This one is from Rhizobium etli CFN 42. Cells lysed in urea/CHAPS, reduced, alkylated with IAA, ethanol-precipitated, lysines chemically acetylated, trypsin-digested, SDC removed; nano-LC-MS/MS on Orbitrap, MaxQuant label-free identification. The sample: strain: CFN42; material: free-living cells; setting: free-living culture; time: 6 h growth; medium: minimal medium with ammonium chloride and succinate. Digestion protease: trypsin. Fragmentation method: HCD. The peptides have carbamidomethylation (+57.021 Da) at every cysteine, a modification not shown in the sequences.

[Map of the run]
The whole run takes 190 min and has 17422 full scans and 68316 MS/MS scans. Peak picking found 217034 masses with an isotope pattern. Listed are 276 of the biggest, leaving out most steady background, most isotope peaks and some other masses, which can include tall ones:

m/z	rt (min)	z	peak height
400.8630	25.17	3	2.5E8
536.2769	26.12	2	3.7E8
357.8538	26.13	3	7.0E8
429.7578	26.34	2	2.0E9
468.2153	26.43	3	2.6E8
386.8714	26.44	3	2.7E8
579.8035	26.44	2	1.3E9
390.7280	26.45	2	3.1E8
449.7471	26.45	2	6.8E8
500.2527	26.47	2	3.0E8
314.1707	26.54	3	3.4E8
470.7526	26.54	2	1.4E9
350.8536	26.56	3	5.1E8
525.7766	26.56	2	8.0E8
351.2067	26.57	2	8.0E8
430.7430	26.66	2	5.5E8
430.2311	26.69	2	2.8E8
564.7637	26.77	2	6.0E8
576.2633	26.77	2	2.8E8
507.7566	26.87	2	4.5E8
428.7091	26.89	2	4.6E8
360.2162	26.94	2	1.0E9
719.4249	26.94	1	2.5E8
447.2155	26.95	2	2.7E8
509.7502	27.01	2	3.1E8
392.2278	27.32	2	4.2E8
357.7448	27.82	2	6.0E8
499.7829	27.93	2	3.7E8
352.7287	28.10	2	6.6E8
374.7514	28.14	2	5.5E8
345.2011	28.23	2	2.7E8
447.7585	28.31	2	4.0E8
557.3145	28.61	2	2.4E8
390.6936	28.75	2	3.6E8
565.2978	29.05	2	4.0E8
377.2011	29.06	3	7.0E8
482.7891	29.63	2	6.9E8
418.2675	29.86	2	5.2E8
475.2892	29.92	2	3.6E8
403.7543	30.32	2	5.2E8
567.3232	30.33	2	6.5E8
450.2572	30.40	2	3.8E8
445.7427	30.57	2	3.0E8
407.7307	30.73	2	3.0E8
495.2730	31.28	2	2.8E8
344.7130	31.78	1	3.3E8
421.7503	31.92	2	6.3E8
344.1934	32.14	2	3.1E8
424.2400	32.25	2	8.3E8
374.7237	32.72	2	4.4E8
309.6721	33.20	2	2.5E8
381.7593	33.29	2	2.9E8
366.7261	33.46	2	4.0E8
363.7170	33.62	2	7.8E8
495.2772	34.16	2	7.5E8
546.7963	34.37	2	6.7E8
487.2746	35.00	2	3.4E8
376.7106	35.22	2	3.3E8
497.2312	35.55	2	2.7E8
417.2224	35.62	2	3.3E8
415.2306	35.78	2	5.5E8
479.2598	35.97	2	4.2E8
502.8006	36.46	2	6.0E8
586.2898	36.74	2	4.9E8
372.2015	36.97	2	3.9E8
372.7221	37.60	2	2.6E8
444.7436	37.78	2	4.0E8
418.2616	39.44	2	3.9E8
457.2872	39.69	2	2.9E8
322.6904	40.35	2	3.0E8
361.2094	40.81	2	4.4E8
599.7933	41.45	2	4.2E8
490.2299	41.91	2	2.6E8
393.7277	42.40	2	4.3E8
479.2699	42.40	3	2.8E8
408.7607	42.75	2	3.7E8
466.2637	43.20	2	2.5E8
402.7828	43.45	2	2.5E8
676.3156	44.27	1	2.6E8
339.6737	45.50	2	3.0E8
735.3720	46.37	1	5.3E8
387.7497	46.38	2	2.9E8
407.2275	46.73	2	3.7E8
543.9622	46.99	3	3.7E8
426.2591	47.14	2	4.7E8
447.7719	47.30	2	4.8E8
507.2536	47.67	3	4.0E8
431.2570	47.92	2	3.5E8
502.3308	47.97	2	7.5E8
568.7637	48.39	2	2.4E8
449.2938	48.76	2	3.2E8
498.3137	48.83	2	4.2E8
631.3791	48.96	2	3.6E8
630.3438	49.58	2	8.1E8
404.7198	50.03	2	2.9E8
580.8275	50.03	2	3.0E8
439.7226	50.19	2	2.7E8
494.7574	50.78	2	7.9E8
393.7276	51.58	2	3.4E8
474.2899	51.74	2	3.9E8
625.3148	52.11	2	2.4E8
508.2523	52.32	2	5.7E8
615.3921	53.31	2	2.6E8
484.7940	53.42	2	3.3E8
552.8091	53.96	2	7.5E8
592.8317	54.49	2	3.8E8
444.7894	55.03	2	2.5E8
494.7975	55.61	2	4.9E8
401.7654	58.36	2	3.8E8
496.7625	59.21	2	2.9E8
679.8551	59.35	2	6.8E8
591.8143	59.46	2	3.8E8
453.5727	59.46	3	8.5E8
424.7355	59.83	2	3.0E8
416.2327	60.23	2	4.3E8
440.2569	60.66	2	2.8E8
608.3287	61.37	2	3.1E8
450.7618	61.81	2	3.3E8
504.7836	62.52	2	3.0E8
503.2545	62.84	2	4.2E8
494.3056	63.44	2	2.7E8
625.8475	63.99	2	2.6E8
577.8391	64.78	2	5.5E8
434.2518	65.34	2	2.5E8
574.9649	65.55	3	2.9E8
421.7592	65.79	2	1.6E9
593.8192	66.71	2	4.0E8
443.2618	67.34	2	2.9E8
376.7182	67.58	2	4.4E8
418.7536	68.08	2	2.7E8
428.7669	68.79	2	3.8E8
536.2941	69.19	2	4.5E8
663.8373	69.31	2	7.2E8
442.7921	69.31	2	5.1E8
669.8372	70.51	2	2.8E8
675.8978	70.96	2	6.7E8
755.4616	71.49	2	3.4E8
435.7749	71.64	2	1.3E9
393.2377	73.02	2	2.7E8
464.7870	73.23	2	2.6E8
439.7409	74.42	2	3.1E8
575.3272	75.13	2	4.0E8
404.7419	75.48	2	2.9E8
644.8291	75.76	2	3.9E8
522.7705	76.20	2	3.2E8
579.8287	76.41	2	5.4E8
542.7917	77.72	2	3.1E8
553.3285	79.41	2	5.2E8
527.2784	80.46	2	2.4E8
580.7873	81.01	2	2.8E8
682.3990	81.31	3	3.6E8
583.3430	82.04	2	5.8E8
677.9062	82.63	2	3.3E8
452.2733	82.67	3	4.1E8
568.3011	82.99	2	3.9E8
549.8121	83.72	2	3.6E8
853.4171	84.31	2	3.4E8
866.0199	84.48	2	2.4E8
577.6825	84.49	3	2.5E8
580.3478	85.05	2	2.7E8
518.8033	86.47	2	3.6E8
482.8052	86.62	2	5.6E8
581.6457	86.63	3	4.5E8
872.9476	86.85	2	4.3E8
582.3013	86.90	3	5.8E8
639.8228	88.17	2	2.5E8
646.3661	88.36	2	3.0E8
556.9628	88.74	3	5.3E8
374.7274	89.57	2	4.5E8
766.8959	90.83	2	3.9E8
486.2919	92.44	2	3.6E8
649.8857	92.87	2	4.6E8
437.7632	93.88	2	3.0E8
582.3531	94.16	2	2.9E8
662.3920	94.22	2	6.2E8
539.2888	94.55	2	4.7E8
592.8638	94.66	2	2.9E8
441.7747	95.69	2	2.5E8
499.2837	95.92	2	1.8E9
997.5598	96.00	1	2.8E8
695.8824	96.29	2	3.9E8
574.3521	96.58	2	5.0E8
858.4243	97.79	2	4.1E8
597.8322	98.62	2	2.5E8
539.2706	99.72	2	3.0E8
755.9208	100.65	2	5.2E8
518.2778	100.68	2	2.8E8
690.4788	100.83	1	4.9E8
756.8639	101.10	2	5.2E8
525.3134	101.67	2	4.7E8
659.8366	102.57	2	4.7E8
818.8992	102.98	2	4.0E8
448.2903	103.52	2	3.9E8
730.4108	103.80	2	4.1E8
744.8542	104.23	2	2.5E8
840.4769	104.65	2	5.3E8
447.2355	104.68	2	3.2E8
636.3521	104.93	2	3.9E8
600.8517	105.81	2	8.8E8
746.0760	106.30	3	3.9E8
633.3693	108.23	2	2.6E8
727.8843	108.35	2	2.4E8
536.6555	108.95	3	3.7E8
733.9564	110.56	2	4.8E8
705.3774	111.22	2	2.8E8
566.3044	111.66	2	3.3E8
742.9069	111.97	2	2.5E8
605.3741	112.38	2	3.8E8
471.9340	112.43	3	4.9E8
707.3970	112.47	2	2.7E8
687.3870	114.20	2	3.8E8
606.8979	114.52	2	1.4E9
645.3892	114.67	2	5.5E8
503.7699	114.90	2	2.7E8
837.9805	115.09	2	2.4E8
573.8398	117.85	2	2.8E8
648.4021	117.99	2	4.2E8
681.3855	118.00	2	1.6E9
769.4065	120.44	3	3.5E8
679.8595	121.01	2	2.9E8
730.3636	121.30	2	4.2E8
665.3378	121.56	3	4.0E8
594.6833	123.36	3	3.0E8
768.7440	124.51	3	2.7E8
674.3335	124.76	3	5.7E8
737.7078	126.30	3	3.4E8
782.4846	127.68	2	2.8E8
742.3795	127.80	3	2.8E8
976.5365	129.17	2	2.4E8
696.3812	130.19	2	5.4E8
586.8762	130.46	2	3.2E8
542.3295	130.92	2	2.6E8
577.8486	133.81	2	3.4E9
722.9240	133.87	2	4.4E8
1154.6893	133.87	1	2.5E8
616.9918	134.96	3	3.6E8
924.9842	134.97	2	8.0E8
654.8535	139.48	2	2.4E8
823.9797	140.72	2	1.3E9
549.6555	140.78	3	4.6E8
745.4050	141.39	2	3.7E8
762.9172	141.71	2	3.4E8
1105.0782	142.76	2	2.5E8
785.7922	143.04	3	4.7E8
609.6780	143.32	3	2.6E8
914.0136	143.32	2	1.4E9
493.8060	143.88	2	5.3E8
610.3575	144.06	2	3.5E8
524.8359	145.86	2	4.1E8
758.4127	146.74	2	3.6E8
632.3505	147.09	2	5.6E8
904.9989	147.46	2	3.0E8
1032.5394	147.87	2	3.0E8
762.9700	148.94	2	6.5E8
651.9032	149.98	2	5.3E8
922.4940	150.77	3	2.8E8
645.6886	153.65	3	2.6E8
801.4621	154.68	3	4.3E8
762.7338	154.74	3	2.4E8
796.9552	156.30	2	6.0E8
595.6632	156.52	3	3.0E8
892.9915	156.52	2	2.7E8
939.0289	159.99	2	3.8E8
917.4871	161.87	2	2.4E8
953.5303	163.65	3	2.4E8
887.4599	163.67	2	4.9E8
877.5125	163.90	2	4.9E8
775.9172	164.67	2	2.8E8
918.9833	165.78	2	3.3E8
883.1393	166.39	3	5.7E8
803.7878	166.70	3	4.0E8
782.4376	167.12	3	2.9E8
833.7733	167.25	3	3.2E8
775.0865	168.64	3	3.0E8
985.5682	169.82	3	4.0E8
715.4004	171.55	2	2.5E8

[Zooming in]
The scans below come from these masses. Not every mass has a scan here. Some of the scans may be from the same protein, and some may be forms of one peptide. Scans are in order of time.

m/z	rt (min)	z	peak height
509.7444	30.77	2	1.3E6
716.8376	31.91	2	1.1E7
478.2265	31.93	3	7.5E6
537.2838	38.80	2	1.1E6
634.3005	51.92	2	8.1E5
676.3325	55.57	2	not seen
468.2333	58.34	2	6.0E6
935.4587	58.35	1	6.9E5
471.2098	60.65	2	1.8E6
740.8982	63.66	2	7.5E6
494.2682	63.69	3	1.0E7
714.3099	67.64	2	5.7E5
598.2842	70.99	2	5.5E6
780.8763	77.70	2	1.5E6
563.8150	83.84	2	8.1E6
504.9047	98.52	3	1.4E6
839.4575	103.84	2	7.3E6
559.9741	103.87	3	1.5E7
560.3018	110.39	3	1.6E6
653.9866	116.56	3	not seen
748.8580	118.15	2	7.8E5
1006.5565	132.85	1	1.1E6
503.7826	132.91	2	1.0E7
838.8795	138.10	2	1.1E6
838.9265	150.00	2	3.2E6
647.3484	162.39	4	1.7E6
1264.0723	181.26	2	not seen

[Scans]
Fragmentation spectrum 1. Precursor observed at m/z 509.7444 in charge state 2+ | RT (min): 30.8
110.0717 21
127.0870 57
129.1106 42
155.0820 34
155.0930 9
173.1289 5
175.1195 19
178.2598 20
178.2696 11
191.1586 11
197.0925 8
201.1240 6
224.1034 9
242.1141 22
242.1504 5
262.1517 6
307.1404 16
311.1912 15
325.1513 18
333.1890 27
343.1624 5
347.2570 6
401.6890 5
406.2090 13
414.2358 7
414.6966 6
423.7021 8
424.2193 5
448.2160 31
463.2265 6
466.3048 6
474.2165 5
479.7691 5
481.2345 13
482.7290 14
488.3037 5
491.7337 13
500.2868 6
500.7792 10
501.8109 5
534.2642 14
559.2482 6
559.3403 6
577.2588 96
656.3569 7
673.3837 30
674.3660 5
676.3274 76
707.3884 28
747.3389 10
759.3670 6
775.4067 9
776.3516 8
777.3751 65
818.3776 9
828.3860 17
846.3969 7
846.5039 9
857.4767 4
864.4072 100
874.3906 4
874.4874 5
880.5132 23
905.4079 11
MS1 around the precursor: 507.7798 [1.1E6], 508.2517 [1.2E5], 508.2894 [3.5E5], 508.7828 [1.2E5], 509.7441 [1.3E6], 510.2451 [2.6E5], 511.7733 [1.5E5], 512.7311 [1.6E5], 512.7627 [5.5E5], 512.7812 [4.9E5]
Match: GPSTVEDASR
Match confidence: 0.99
Protein: Dihydrolipoyllysine-residue succinyltransferase component of 2-oxoglutarate dehydrogenase complex (sucB, Q2K3F3)
Marked peaks:
y1 175.12
y2 262.15
y3 333.19
y4 448.22
y5 577.26
y6 676.33
y7 777.38
y8 864.41
y9^2+ 481.23
b2 155.08
b3 242.11
b4 343.16
y5-18 559.25
y7-18 759.37
y8-18 846.40
y8-18^2+ 423.70
b3-18 224.10
b4-18 325.15
b5-18 424.22
a2 127.09
int(TV-28) 173.13
int(TV) 201.12

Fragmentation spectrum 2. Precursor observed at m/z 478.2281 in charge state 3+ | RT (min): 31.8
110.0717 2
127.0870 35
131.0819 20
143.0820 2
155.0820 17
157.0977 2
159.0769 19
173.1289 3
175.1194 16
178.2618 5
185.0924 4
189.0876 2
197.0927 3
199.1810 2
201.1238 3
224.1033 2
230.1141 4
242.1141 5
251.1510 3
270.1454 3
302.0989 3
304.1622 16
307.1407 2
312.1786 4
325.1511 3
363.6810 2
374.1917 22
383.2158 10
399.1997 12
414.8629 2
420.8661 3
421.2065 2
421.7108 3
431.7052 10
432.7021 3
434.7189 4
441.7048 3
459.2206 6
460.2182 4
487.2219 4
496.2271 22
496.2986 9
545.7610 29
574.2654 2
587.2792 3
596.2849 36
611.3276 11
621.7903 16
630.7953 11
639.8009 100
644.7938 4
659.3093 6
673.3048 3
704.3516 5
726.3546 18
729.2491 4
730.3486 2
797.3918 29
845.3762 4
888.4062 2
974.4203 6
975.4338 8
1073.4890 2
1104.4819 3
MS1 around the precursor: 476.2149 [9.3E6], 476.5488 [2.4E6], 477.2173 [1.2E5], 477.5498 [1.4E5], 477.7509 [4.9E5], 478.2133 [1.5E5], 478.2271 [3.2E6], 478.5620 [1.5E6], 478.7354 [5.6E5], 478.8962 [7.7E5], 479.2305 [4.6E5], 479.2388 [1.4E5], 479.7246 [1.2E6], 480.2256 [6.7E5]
Compared with scan 1, the neutral mass is about 414.19 Da heavier. Shared peaks include scan 1's b2, b3 and y1.
Match: GPSTVEDASREER
Match confidence: 0.99
Protein: Dihydrolipoyllysine-residue succinyltransferase component of 2-oxoglutarate dehydrogenase complex (sucB, Q2K3F3)
Marked peaks:
y1 175.12
y2 304.16
y6^2+ 374.19
y7^2+ 431.71
y8^2+ 496.23
y9^2+ 545.76
y10^2+ 596.28
y11^2+ 639.80
y12^3+ 459.22
b2 155.08
b3 242.11
y5-17 659.31
y6-17 730.35
y7-17 845.38
y8-17 974.42
y8-18^2+ 487.22
y9-17 1073.49
y10-18^2+ 587.28
y11-18^2+ 630.80
b3-18 224.10
b4-18 325.15
a2 127.09
int(PS-28) 157.10
int(TV-28) 173.13
int(PS) 185.09
int(ST) 189.09
int(TV) 201.12
Another precursor seems to contribute: SAADDLAHR, 2+, precursor 478.24. Ions: b2 159.08, b3 230.11, y2 312.18, y3 383.22, y4 496.30, y5 611.33, y6 726.35, y7 797.39

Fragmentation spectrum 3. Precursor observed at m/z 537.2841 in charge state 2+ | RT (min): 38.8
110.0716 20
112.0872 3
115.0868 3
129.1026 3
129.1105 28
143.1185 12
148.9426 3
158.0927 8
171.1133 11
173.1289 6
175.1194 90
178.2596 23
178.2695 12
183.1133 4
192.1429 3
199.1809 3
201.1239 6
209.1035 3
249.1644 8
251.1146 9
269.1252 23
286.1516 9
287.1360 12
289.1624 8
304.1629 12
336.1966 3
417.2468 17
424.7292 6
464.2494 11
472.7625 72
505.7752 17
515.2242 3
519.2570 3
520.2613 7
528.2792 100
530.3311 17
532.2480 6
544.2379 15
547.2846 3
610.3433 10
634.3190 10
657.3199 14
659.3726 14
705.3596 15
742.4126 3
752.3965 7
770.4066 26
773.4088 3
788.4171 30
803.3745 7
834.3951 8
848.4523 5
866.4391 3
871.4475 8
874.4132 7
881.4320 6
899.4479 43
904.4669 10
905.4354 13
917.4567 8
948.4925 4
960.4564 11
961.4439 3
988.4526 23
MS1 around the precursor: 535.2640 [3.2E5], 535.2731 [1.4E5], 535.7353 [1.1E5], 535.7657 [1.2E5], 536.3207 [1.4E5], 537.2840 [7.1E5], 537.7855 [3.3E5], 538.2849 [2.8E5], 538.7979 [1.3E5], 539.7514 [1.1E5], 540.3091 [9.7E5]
Match: EREEILER
Match confidence: 0.99
Protein: ATP-dependent DNA helicase RecG (recG, Q2K8F9)
Marked peaks:
y1 175.12
y2 304.16
y3 417.25
y4 530.33
y5 659.37
y6 788.42
y7^2+ 472.76
b2 286.15
b4 544.24
b5 657.32
b6 770.41
b7 899.45
y1-17 158.09
y2-17 287.14
y7-17^2+ 464.25
b2-17 269.13
b6-18 752.40
b7-18 881.43
a6 742.41
precursor-18^2+ 528.28
immonium R-17 112.09

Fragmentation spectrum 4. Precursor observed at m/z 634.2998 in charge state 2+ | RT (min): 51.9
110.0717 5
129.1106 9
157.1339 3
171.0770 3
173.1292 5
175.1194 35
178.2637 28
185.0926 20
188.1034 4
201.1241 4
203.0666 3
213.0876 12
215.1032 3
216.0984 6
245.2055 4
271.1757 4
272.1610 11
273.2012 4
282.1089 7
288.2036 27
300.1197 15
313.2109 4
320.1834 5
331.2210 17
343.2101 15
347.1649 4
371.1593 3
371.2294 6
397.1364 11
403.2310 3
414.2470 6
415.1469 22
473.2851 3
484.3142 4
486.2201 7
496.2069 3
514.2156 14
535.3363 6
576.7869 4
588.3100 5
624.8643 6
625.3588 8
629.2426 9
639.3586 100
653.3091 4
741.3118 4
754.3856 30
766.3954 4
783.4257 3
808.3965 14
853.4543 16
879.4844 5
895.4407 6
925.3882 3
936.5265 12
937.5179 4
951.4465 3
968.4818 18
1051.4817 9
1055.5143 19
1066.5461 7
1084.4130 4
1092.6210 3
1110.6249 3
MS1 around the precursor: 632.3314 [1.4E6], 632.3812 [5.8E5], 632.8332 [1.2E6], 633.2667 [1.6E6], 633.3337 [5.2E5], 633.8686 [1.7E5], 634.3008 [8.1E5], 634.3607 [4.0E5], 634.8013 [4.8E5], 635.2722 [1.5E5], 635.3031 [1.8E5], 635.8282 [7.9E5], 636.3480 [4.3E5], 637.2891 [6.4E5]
Match: DPSDVDPQAPAR
Match confidence: 0.99
Protein: ATP-dependent DNA helicase RecG (recG, Q2K8F9)
Marked peaks:
y1 175.12
y3 343.21
y4 414.25
y6 639.36
y6^2+ 320.18
y7 754.39
y8 853.45
y9 968.48
y10 1055.51
y11^2+ 576.79
b2 213.09
b3 300.12
b4 415.15
b5 514.22
b6 629.24
b9 925.39
y9-17 951.45
b3-18 282.11
b4-18 397.14
b5-18 496.21
a2 185.09
a5 486.22
int(SD) 203.07
int(DV) 215.10

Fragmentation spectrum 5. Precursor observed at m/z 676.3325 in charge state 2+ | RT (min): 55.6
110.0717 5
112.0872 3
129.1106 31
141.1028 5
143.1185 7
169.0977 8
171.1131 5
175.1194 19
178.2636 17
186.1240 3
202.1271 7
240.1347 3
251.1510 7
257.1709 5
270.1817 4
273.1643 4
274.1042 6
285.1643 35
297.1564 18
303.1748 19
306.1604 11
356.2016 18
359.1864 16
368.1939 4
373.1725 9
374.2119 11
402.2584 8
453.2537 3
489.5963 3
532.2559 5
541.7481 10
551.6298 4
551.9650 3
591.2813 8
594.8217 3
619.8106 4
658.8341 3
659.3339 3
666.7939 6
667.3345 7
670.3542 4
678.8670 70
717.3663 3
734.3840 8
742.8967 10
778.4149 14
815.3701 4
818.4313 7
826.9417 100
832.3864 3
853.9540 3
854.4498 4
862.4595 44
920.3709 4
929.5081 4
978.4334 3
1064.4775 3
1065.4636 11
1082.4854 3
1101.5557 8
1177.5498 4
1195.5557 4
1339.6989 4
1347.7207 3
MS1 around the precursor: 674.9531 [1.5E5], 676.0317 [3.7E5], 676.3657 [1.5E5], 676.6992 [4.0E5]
Match: GLVSYDAEDARR
Match confidence: 0.70
Runners-up: other 0.30
Protein: Glutamate 5-kinase (proB, Q2K2X5), if the peptide is right
Marked peaks:
y1 175.12
y3 402.26
y6 717.37
y6^2+ 359.19
y7 832.39
y9 1082.49
y9^2+ 541.75
y10^2+ 591.28
b2 171.11
b3 270.18
b11 1177.55
y7-17 815.37
y8-17 978.43
y9-18 1064.48
y9-17 1065.46
a2 143.12
precursor-18^2+ 667.33
immonium R-17 112.09

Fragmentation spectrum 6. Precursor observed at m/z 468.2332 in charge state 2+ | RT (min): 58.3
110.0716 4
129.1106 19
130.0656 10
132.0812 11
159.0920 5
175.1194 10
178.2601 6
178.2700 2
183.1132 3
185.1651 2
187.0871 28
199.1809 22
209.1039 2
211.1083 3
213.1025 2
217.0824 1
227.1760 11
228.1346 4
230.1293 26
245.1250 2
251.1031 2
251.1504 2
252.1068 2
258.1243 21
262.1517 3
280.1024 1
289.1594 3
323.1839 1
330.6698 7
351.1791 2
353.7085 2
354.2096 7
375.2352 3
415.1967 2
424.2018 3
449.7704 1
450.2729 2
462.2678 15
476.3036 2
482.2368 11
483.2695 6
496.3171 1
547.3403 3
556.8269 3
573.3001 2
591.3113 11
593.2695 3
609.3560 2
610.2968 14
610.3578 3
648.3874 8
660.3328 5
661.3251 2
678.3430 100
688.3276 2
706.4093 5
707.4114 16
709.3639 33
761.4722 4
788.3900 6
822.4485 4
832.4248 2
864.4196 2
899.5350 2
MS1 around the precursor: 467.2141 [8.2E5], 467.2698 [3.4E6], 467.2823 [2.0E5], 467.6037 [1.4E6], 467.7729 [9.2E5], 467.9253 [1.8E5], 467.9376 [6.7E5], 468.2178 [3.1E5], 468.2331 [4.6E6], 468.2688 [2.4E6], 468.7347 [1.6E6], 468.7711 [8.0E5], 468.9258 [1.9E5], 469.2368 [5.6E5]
Match: AWSESLSR
Match confidence: 0.99
Protein: Glutamate 5-kinase (proB, Q2K2X5)
Marked peaks:
y1 175.12
y2 262.15
y3 375.24
y4 462.27
y5 591.31
y6 678.34
y7 864.42
b2 258.12
y2-17 245.13
y5-18 573.30
y6-18 660.33
y6-18^2+ 330.67
y7-17^2+ 424.20
a2 230.13
int(SE) 217.08
immonium W 159.09

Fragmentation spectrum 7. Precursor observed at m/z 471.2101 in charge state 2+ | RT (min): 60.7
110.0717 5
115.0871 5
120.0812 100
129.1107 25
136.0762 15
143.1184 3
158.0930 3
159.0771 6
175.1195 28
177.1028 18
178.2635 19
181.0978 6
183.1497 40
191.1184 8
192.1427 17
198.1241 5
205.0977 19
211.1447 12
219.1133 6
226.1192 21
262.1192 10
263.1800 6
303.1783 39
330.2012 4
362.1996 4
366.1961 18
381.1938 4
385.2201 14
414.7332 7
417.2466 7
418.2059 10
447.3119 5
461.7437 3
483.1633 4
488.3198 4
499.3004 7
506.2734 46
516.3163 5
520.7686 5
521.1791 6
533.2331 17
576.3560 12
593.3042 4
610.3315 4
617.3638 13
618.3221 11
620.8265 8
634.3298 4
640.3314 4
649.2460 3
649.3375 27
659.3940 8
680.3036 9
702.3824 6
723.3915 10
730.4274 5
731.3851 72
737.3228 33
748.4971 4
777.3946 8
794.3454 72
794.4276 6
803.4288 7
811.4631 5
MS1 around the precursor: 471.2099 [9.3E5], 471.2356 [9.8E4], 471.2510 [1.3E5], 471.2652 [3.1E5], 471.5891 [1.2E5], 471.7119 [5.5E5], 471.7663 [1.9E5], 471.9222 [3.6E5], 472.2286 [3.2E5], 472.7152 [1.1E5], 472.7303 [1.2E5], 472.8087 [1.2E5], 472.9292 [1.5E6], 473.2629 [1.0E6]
Match: FGGFDDQR
Match confidence: 0.99
Protein: Probable serine-type D-Ala-D-Ala carboxypeptidase protein (RHE_CH02211, Q2K844)
Marked peaks:
y1 175.12
y2 303.18
y3 418.21
y4 533.23
y5 680.30
y6 737.32
y7 794.35
b2 205.10
b3 262.12
y1-17 158.09
a2 177.10
immonium F 120.08

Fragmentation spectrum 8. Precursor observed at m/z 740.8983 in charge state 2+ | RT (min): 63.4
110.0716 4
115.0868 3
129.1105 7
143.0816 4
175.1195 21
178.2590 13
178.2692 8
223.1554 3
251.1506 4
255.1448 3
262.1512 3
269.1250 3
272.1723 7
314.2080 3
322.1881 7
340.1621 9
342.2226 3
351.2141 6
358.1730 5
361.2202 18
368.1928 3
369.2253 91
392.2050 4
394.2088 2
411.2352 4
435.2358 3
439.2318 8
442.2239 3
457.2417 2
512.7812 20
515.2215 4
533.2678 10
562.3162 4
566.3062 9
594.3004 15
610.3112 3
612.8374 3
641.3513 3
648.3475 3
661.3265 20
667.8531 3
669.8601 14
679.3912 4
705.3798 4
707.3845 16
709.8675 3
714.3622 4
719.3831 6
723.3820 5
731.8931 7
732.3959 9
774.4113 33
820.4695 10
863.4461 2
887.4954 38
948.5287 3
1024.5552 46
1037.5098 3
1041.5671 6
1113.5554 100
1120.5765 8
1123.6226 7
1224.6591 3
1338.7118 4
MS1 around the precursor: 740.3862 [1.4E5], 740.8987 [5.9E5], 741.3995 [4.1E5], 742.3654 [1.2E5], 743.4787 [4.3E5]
Match: AAGGTVHLIQGDVSR
Match confidence: 0.99
Protein: Probable dehydrogenase/reductase protein (RHE_PE00207, Q2K0J6)
Marked peaks:
y1 175.12
y2 262.15
y3 361.22
y5 533.27
y6 661.33
y7 774.41
y8 887.50
y9 1024.56
y9^2+ 512.78
y10 1123.62
y10^2+ 562.32
y11^2+ 612.84
y12^2+ 641.35
y13 1338.71
y13^2+ 669.86
y14^2+ 705.38
b2 143.08
b5 358.17
b6 457.24
b7 594.30
b8 707.38
b9 820.47
b10 948.53
b12 1120.58
b5-18 340.16
b6-18 439.23
a2 115.09
a7 566.31
a8 679.39
precursor-18^2+ 731.89
int(HL-28) 223.16
int(HL) 251.15
immonium H 110.07
precursor-18^2+ isotope 732.40

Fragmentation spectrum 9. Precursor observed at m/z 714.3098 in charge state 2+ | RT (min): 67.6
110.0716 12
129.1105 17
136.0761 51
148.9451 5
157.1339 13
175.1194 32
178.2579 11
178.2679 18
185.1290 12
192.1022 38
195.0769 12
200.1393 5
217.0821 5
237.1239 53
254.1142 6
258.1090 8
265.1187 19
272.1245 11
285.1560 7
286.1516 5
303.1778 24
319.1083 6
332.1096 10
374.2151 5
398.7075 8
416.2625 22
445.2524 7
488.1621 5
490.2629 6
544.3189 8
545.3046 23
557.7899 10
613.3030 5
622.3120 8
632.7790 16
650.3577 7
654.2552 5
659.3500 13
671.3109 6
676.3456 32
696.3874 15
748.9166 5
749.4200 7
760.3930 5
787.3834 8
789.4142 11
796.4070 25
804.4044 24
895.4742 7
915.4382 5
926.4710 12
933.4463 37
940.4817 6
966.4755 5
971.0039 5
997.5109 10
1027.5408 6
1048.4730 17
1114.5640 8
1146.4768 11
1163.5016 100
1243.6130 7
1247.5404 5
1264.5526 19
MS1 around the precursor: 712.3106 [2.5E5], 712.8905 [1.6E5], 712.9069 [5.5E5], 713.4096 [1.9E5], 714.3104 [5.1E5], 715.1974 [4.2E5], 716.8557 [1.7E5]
Match: YTDDEQMELQR
Match confidence: 0.99
Protein: Probable dehydrogenase/reductase protein (RHE_PE00207, Q2K0J6) (or a close relative)
Marked peaks:
y1 175.12
y2 303.18
y3 416.26
y4 545.30
y5 676.35
y6 804.40
y7 933.45
y8 1048.47
y9 1163.50
y10 1264.55
y10^2+ 632.78
b2 265.12
y2-17 286.15
y6-17 787.38
y7-18 915.44
y9-17 1146.48
a2 237.12
int(TD) 217.08
int(EQ) 258.11
int(TDD) 332.11
int(DDEQ) 488.16
immonium Y 136.08

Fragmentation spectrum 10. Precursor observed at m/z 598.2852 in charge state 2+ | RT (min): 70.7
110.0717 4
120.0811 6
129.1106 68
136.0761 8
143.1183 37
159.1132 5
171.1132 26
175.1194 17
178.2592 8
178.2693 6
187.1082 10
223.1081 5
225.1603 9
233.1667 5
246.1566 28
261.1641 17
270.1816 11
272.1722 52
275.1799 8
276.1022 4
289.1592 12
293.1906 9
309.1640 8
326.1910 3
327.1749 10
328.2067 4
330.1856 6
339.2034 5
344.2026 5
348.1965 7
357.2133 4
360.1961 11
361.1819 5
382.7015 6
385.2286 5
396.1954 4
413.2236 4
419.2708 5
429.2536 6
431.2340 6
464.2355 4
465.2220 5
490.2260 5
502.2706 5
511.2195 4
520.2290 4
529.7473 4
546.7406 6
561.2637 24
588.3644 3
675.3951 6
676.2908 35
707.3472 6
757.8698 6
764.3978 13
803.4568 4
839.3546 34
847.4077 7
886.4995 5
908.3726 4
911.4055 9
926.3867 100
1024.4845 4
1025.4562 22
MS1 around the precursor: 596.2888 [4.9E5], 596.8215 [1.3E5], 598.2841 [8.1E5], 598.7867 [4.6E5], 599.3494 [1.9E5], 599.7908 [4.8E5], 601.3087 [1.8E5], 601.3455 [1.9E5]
Match: GLVSYDAEDAR
Match confidence: 0.99
Protein: Glutamate 5-kinase (proB, Q2K2X5)
Marked peaks:
y1 175.12
y2 246.16
y3 361.18
y4 490.23
y5 561.26
y6 676.29
y7 839.35
y8 926.39
y9 1025.46
b2 171.11
b3 270.18
b4 357.21
y8-18 908.37
b4-18 339.20
b5-18 502.27
a2 143.12
int(VS-28) 159.11
int(VS) 187.11
immonium Y 136.08

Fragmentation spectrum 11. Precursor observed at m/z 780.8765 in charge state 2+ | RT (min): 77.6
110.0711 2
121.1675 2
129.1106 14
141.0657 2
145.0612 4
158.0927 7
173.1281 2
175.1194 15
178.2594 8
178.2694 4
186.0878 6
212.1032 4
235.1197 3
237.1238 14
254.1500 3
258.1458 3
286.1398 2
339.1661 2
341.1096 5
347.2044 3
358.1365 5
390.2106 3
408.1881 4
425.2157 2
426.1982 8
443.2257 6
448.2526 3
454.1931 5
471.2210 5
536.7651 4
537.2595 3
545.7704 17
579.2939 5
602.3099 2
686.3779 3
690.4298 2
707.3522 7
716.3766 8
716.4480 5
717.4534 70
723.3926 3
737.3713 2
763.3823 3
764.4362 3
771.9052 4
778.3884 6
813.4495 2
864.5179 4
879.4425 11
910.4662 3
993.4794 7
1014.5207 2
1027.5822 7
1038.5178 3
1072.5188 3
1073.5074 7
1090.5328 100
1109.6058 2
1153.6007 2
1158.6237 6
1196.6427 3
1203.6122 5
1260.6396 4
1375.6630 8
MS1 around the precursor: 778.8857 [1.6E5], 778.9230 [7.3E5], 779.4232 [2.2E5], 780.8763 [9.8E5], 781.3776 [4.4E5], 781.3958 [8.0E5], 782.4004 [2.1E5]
Match: NAN(deam)GLPNTAQMTTAR
Match confidence: 0.99
Protein: Probable serine-type D-Ala-D-Ala carboxypeptidase protein (RHE_CH02211, Q2K844)
Marked peaks:
y1 175.12
y3 347.20
y4 448.25
y5 579.29
y6 707.35
y7 778.39
y8 879.44
y9 993.48
y10 1090.53
y10^2+ 545.77
y11 1203.61
y11^2+ 602.31
y12 1260.64
y13 1375.66
b2 186.09
b4 358.14
b5 471.22
y10-18 1072.52
y10-17 1073.51
y10-18^2+ 536.77
y10-17^2+ 537.26
b4-17 341.11
b5-17 454.19
a2 158.09
a5 443.23
int(PN) 212.10
int(N(deam)GL) 286.14

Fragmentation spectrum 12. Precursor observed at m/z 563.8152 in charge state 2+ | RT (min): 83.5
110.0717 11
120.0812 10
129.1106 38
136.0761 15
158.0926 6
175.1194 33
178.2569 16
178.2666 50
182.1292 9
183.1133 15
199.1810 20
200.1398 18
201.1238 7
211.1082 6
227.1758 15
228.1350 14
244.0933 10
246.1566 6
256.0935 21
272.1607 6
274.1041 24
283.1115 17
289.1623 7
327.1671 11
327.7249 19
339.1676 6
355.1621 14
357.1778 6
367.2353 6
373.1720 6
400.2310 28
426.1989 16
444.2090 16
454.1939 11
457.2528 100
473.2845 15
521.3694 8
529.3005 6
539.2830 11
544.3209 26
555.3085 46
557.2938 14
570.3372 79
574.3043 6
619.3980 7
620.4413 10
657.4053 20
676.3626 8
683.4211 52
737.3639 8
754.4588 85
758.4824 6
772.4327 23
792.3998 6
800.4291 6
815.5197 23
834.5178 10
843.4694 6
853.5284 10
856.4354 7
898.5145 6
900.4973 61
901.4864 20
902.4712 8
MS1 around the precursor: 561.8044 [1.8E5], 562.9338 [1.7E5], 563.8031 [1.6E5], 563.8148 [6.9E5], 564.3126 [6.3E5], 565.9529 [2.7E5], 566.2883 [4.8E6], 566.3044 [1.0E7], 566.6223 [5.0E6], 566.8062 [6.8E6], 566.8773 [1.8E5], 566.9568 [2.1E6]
Match: GDTVAIIGPAGR
Match confidence: 0.99
Protein: Glutamate 5-kinase (proB, Q2K2X5)
Marked peaks:
y1 175.12
y4 400.23
y5 457.25
y6 570.34
y7 683.42
y8 754.46
y9 853.53
b3 274.10
b4 373.17
b5 444.21
b6 557.29
y1-17 158.09
b3-18 256.09
b4-18 355.16
b5-18 426.20
b6-18 539.28
a6 529.30
int(TV-18) 183.11
int(II-28) 199.18
int(TV) 201.12
int(II) 227.18
int(TVA) 272.16

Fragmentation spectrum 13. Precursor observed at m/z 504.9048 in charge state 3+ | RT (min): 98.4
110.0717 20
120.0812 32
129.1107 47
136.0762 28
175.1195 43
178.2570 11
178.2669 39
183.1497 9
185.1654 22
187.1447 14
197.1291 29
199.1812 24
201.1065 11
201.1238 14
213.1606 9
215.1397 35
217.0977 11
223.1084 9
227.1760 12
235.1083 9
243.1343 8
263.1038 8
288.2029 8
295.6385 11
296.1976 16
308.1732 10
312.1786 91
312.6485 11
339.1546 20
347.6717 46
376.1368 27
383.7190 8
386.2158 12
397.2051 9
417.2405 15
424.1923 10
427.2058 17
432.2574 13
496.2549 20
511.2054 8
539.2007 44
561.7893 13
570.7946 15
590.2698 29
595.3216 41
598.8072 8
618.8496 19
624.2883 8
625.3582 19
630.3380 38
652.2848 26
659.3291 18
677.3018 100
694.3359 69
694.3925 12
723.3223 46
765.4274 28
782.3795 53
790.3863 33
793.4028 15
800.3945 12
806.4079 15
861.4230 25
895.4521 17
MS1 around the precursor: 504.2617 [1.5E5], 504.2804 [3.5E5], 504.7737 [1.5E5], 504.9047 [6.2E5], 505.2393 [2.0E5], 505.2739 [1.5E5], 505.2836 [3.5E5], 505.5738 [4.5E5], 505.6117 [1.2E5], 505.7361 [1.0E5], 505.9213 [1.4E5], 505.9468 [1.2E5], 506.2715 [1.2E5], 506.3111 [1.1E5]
Match: PM(ox)MYLALSYDHR
Match confidence: 0.55
Runners-up: PMM(ox)YLALSYDHR 0.45
Protein: Dihydrolipoyllysine-residue succinyltransferase component of 2-oxoglutarate dehydrogenase complex (sucB, Q2K3F3)
Marked peaks (top candidate):
y1 175.12
y2 312.18
y3 427.21
y4 590.27
y4^2+ 295.64
y5 677.30
y5^2+ 339.15
y6 790.39
y7 861.42
b3 376.14
b4 539.20
b5 652.28
b6 723.32
a4 511.21
a5 624.29
immonium H 110.07
immonium Y 136.08

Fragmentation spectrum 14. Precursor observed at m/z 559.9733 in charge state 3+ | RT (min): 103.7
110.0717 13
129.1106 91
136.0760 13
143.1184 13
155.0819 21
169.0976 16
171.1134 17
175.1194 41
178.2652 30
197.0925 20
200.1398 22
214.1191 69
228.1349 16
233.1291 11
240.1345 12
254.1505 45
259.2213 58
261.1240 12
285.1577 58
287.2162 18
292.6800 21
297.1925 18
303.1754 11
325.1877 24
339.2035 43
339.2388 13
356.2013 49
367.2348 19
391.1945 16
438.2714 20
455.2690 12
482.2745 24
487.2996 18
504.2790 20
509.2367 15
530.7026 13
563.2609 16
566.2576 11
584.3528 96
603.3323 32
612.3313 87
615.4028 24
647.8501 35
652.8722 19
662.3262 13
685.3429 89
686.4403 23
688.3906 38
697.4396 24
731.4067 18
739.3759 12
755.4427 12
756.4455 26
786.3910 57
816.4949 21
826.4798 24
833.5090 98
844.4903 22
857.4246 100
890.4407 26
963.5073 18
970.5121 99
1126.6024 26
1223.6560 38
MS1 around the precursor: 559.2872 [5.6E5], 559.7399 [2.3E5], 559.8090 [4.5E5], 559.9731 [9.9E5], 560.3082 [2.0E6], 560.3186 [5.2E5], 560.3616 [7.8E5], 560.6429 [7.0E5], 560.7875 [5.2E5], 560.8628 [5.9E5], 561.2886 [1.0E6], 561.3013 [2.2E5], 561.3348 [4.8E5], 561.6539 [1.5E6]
Match: VNAVAPGVIATPFHER
Match confidence: 0.99
Protein: Probable dehydrogenase/reductase protein (RHE_PE00207, Q2K0J6)
Marked peaks:
y1 175.12
y5 685.34
y6 786.39
y7 857.42
y8 970.51
y10 1126.60
y11 1223.66
y11^2+ 612.33
y12^2+ 647.85
b2 214.12
b3 285.16
y11-18^2+ 603.33
b2-17 197.09
int(PGV) 254.15
int(VAPG) 325.19
int(AVAP) 339.20
int(PGVI) 367.23
int(PGVIA) 438.27
immonium H 110.07

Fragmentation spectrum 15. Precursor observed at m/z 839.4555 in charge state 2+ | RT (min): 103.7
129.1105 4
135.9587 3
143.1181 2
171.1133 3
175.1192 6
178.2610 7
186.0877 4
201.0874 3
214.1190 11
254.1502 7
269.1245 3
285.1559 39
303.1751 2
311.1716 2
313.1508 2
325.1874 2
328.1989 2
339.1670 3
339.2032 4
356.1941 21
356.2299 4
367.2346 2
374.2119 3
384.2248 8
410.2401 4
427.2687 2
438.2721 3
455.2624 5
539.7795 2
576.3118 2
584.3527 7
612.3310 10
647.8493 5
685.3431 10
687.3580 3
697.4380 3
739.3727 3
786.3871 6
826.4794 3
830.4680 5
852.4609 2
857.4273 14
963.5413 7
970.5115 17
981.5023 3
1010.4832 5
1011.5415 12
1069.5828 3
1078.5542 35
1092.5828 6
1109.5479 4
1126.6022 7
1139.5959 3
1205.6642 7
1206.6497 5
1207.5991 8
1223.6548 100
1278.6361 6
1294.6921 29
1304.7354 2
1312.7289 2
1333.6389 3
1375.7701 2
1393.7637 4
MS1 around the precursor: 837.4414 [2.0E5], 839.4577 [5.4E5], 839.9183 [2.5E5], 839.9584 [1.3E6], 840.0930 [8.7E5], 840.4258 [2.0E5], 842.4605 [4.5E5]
The same neutral mass as scan 14, in a different charge state and at about the same time. Shared peaks include scan 14's y5, y6, y7, y8, y10, y11, y11^2+ and y12^2+.
Match: VNAVAPGVIATPFHER
Match confidence: 0.99
Protein: Probable dehydrogenase/reductase protein (RHE_PE00207, Q2K0J6)
Marked peaks:
y1 175.12
y5 685.34
y6 786.39
y7 857.43
y8 970.51
y9 1069.58
y10 1126.60
y11 1223.65
y11^2+ 612.33
y12 1294.69
y12^2+ 647.85
y13 1393.76
b2 214.12
b3 285.16
b4 384.22
b5 455.26
a4 356.23
a5 427.27
int(AV-28) 143.12
int(AV) 171.11
int(NA) 186.09
int(PGV) 254.15
int(VAPG) 325.19
int(AVAP) 339.20
int(NAVA) 356.19
int(PGVI) 367.23
int(PGVIA) 438.27

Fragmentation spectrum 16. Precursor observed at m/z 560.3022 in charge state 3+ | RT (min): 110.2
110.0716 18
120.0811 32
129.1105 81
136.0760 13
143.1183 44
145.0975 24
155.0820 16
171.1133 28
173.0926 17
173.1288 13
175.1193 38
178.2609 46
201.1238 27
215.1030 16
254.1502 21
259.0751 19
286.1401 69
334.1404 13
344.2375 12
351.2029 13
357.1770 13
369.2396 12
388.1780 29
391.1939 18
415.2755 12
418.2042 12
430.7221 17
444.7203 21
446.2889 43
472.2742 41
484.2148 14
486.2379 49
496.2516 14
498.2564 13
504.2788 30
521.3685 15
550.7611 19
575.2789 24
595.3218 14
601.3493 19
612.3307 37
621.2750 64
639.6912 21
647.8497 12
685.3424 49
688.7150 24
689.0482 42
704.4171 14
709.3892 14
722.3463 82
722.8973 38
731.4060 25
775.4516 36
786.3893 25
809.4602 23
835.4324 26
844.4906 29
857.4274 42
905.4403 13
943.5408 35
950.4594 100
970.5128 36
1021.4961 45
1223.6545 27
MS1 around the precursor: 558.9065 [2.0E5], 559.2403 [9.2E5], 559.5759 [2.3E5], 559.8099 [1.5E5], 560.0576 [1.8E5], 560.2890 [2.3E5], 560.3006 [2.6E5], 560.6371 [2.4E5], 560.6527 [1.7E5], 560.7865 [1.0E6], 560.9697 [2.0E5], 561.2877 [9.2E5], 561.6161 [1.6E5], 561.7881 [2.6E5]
Relative to scan 14, the neutral mass is about 0.99 Da heavier. Recurring here: scan 14's y1, y5, y6, y7, y8, y11, y11^2+ and y12^2+. Moved by the same mass: that scan's b2 to 215.10, b3 to 286.14.
Match: VN(deam)AVAPGVIATPFHER
Match confidence: 0.98
Protein: Probable dehydrogenase/reductase protein (RHE_PE00207, Q2K0J6)
Marked peaks:
y1 175.12
y5 685.34
y6 786.39
y7 857.43
y8 970.51
y11 1223.65
y11^2+ 612.33
y12^2+ 647.85
b2 215.10
b3 286.14
b8 709.39
int(PGV) 254.15
int(N(deam)AVA) 357.18
immonium H 110.07
immonium F 120.08

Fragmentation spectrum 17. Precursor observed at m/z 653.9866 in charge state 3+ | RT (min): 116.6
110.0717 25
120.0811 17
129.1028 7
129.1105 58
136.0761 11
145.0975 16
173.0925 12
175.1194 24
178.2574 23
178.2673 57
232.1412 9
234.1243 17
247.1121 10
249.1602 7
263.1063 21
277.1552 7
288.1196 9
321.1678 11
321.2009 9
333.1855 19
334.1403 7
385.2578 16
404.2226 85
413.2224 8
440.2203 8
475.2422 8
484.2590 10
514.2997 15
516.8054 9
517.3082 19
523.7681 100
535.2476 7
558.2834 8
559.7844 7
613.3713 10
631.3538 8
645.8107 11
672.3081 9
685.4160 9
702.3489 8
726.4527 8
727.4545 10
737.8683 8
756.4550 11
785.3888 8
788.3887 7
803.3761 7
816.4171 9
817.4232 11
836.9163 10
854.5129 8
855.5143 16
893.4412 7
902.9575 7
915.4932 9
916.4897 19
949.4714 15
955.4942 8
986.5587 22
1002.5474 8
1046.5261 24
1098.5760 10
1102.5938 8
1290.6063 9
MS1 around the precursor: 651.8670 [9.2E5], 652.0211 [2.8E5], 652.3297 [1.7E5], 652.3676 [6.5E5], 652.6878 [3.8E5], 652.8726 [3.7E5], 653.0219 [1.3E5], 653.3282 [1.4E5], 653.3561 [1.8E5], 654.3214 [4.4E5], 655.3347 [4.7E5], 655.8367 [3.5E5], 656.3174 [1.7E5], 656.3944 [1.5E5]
Match: TADPTALGDYGLLHSTDGR
Match confidence: 0.99
Protein: Ribosome maturation factor RimM (rimM, Q2K381)
Marked peaks:
y1 175.12
y2 232.14
y5 535.25
y6 672.31
y7 785.39
y9 955.49
y10^2+ 559.78
y12 1290.61
y12^2+ 645.81
y13^2+ 702.35
y14^2+ 737.87
y15^2+ 788.39
y16^2+ 836.92
y16^3+ 558.28
b2 173.09
b3 288.12
a2 145.10
immonium H 110.07
immonium Y 136.08

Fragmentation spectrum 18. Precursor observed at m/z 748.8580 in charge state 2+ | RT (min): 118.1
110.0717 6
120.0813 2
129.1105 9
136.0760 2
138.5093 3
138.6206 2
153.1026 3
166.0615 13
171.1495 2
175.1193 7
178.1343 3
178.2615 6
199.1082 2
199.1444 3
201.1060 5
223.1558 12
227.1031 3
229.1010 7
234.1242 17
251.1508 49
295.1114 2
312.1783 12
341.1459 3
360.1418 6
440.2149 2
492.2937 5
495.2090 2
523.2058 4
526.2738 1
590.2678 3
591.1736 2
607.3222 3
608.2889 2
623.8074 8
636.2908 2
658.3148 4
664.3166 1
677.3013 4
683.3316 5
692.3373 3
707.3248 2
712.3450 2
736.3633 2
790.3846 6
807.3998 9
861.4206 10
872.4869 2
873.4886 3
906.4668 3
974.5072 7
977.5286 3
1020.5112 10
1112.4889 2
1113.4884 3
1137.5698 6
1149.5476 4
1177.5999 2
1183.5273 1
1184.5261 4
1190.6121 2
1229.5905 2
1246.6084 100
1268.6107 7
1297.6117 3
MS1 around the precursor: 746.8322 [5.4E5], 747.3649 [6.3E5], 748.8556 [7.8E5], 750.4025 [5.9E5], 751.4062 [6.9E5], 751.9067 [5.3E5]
Match: PMMYLALSYDHR
Match confidence: 0.99
Protein: Dihydrolipoyllysine-residue succinyltransferase component of 2-oxoglutarate dehydrogenase complex (sucB, Q2K3F3)
Marked peaks:
y1 175.12
y2 312.18
y4 590.27
y5 677.30
y6 790.38
y7 861.42
y8 974.51
y9 1137.57
y10 1268.61
b2 229.10
b3 360.14
b4 523.21
b5 636.29
b6 707.32
a2 201.11
a4 495.21
immonium H 110.07
immonium Y 136.08

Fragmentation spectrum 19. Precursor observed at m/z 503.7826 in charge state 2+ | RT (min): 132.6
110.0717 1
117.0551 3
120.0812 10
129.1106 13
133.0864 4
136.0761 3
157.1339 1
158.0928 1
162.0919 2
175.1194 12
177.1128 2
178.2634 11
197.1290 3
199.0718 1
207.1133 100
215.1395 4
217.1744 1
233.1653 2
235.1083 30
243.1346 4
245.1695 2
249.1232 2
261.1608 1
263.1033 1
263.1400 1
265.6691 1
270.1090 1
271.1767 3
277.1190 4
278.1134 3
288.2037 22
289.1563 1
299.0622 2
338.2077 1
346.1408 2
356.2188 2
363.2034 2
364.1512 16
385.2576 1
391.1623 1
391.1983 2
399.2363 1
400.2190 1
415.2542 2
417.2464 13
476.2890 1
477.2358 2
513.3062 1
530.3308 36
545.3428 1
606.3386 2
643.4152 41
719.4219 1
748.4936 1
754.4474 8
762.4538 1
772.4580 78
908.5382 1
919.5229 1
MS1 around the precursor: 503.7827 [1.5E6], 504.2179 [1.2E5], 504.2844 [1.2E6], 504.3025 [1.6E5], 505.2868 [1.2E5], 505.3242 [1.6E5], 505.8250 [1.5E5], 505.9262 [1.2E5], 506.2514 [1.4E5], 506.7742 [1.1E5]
Match: SFEILEIR
Match confidence: 0.99
Protein: Ribosome maturation factor RimM (rimM, Q2K381)
Marked peaks:
y1 175.12
y2 288.20
y3 417.25
y4 530.33
y4^2+ 265.67
y5 643.42
y6 772.46
y7 919.52
b2 235.11
b3 364.15
b4 477.24
y1-17 158.09
y2-17 271.18
y3-18 399.24
y3-17 400.22
y4-17 513.31
y6-18 754.45
b3-18 346.14
a2 207.11
int(EI-28) 215.14
int(EI) 243.13
int(FE-28) 249.12
int(FE) 277.12
int(EIL-18) 338.21
int(EIL) 356.22
immonium F 120.08

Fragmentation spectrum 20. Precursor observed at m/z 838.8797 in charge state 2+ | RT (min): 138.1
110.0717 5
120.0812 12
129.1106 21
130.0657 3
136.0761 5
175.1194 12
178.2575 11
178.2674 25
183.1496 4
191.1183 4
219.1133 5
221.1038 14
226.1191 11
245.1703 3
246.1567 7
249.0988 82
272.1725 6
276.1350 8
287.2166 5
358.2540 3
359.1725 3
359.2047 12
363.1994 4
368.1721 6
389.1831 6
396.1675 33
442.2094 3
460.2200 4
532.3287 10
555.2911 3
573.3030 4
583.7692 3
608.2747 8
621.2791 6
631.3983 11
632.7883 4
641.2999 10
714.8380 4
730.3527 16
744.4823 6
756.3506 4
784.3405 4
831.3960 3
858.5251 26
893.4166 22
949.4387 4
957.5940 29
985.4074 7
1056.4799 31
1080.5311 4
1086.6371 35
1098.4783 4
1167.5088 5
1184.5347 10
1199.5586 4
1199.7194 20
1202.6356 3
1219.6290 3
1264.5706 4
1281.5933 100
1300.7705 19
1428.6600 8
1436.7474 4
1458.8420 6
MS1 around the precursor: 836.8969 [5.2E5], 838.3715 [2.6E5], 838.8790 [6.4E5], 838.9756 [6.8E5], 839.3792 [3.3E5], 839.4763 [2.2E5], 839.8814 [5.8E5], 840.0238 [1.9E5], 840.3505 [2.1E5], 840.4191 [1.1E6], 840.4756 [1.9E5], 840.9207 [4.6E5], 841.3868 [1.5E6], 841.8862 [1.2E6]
Match: (pyro)-QHFPQYYGYFSTR
Match confidence: 0.99
Protein: Probable serine-type D-Ala-D-Ala carboxypeptidase protein (RHE_CH02211, Q2K844)
Marked peaks:
y1 175.12
y3 363.20
y6 730.35
y7 893.42
y8 1056.48
y9 1184.53
y10 1281.59
y10^2+ 641.30
y11 1428.66
y11^2+ 714.84
b2 249.10
b3 396.17
b5 621.28
b6 784.34
y9-18^2+ 583.77
y10-17 1264.57
y10-17^2+ 632.79
a2 221.10
a3 368.17
a6 756.35
int(PQ) 226.12
int(PQY) 389.18
immonium H 110.07
immonium F 120.08
immonium Y 136.08

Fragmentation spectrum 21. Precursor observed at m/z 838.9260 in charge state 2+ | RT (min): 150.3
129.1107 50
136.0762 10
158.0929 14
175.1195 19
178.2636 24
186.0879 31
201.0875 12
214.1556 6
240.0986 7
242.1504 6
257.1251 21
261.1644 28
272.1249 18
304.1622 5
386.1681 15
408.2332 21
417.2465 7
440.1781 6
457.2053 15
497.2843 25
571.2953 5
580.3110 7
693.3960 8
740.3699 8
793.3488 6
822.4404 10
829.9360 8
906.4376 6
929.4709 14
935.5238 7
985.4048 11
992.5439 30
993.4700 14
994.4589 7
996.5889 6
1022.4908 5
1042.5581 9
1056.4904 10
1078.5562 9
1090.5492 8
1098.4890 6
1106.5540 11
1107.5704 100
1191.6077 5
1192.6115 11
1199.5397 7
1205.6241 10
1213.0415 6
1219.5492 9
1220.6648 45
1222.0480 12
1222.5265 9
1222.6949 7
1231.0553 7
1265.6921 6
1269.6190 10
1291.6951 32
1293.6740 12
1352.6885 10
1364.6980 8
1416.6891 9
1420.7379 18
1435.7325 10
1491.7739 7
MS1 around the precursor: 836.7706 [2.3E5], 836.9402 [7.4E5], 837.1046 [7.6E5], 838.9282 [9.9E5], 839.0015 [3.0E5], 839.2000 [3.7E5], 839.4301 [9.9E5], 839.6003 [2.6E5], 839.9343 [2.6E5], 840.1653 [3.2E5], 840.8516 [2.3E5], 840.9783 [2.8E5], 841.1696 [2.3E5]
Match: NAAEALN(deam)GLELYIER
Match confidence: 0.99
Protein: Ribosome maturation factor RimM (rimM, Q2K381)
Marked peaks:
y1 175.12
y2 304.16
y3 417.25
y4 580.31
y5 693.40
y6 822.44
y7 935.52
y8 992.54
y9 1107.57
y10 1220.66
y11 1291.70
y12 1420.74
y13 1491.77
b2 186.09
b3 257.13
b4 386.17
b5 457.21
y9-17 1090.55
b3-17 240.10
b5-17 440.18
a2 158.09
int(AE) 201.09
int(AAE) 272.12
immonium Y 136.08

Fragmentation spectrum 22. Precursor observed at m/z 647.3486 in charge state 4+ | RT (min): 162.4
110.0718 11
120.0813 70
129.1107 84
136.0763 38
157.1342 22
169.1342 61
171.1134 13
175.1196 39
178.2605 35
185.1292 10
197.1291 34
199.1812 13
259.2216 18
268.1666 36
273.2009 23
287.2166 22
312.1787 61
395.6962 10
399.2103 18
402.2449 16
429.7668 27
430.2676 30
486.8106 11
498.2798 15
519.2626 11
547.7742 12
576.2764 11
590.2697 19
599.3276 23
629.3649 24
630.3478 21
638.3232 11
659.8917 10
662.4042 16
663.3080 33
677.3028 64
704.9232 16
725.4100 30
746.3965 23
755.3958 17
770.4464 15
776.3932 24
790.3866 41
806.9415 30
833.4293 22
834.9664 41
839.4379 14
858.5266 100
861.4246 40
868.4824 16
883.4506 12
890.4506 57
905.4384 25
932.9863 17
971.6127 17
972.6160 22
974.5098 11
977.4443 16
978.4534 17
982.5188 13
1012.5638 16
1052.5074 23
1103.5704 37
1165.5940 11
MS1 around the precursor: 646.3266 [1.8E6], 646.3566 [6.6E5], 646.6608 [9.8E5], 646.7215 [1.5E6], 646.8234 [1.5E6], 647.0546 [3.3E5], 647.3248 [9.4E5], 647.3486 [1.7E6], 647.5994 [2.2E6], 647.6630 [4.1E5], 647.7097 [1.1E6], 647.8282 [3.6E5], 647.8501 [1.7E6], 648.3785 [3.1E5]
Relative to scan 18, this peptide measures about 1089.66 Da heavier. Recurring here: that scan's y1, y2, y4, y5, y6, y7 and y8.
Match: PVAIGGQVVIRPMMYLALSYDHR
Match confidence: 0.99
Protein: Dihydrolipoyllysine-residue succinyltransferase component of 2-oxoglutarate dehydrogenase complex (sucB, Q2K3F3)
Marked peaks:
y1 175.12
y2 312.18
y4 590.27
y5 677.30
y6 790.39
y6^2+ 395.70
y7 861.42
y8 974.51
y14^2+ 883.45
y15^2+ 932.99
y16^2+ 982.52
y19^2+ 1103.57
b2 197.13
b3 268.17
b13^2+ 659.89
b14^2+ 725.41
b15^2+ 806.94
a2 169.13
immonium H 110.07
immonium Y 136.08

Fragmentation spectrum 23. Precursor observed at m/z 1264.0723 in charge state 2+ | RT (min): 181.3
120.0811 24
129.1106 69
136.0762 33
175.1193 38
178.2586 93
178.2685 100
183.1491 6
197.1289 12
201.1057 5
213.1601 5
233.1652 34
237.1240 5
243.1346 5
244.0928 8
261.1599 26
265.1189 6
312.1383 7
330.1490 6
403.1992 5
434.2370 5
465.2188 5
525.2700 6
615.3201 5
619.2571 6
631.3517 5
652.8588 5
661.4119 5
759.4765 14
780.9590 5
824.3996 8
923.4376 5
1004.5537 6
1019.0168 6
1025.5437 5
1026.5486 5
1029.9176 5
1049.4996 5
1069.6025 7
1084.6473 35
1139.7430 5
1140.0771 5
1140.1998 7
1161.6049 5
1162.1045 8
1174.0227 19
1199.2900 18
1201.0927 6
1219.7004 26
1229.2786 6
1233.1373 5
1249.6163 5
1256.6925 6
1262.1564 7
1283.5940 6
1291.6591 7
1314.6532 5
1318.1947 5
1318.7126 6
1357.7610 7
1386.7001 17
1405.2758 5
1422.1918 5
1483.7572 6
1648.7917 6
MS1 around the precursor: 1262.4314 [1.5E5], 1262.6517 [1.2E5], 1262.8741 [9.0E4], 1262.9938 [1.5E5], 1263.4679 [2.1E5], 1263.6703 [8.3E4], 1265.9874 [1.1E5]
Match: none found

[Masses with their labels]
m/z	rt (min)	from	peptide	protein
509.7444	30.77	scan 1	GPSTVEDASR	sucB
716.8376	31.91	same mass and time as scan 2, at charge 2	GPSTVEDASREER	sucB
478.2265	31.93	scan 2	GPSTVEDASREER	sucB
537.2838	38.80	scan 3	EREEILER	recG
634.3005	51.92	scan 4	DPSDVDPQAPAR	recG
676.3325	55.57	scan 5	GLVSYDAEDARR (uncertain)	proB, if the peptide is right
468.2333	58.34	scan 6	AWSESLSR	proB
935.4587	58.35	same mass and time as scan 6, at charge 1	AWSESLSR	proB
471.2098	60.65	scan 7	FGGFDDQR	Probable serine-type D-Ala-D-Ala carboxypeptidase protein (Q2K844)
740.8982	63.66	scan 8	AAGGTVHLIQGDVSR	Probable dehydrogenase/reductase protein (Q2K0J6)
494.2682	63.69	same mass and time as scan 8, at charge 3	AAGGTVHLIQGDVSR	Probable dehydrogenase/reductase protein (Q2K0J6)
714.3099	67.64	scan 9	YTDDEQMELQR	Probable dehydrogenase/reductase protein (Q2K0J6) (or a close relative)
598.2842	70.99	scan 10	GLVSYDAEDAR	proB
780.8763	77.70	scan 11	NAN(deam)GLPNTAQMTTAR	Probable serine-type D-Ala-D-Ala carboxypeptidase protein (Q2K844)
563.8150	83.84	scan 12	GDTVAIIGPAGR	proB
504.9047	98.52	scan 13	PM(ox)MYLALSYDHR (site uncertain)	sucB
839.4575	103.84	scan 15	VNAVAPGVIATPFHER	Probable dehydrogenase/reductase protein (Q2K0J6)
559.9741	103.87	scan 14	VNAVAPGVIATPFHER	Probable dehydrogenase/reductase protein (Q2K0J6)
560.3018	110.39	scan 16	VN(deam)AVAPGVIATPFHER	Probable dehydrogenase/reductase protein (Q2K0J6)
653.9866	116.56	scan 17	TADPTALGDYGLLHSTDGR	rimM
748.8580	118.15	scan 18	PMMYLALSYDHR	sucB
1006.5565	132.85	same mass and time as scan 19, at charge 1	SFEILEIR	rimM
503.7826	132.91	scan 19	SFEILEIR	rimM
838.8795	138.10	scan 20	(pyro)-QHFPQYYGYFSTR	Probable serine-type D-Ala-D-Ala carboxypeptidase protein (Q2K844)
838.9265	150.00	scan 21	NAAEALN(deam)GLELYIER	rimM
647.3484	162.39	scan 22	PVAIGGQVVIRPMMYLALSYDHR	sucB
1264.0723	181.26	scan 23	unknown	-

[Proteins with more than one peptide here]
- Scans 1, 2, 13, 18 and 22: 4 peptides of Dihydrolipoyllysine-residue succinyltransferase component of 2-oxoglutarate dehydrogenase complex (sucB, Q2K3F3). These scans cover residues 179-191 and 368-390 of its 418 residues.
- Scans 3 and 4: 2 peptides of ATP-dependent DNA helicase RecG (recG, Q2K8F9). These scans cover residues 215-226 and 364-371 of its 701 residues.
- Scans 6, 10 and 12: 3 peptides of Glutamate 5-kinase (proB, Q2K2X5). These scans cover residues 92-99, 315-326 and 331-341 of its 389 residues. Scan 5 may belong here too.
- Scans 7, 11 and 20: 3 peptides of Probable serine-type D-Ala-D-Ala carboxypeptidase protein (RHE_CH02211, Q2K844). These scans cover residues 179-193, 204-216 and 497-504 of its 525 residues.
- Scans 8, 9, 14, 15 and 16: 3 peptides of Probable dehydrogenase/reductase protein (RHE_PE00207, Q2K0J6). These scans cover residues 65-79 and 194-220 of its 264 residues. 1 of the peptides could also come from a close relative.
- Scans 17, 19 and 21: 3 peptides of Ribosome maturation factor RimM (rimM, Q2K381). These scans cover residues 29-55 and 72-86 of its 188 residues.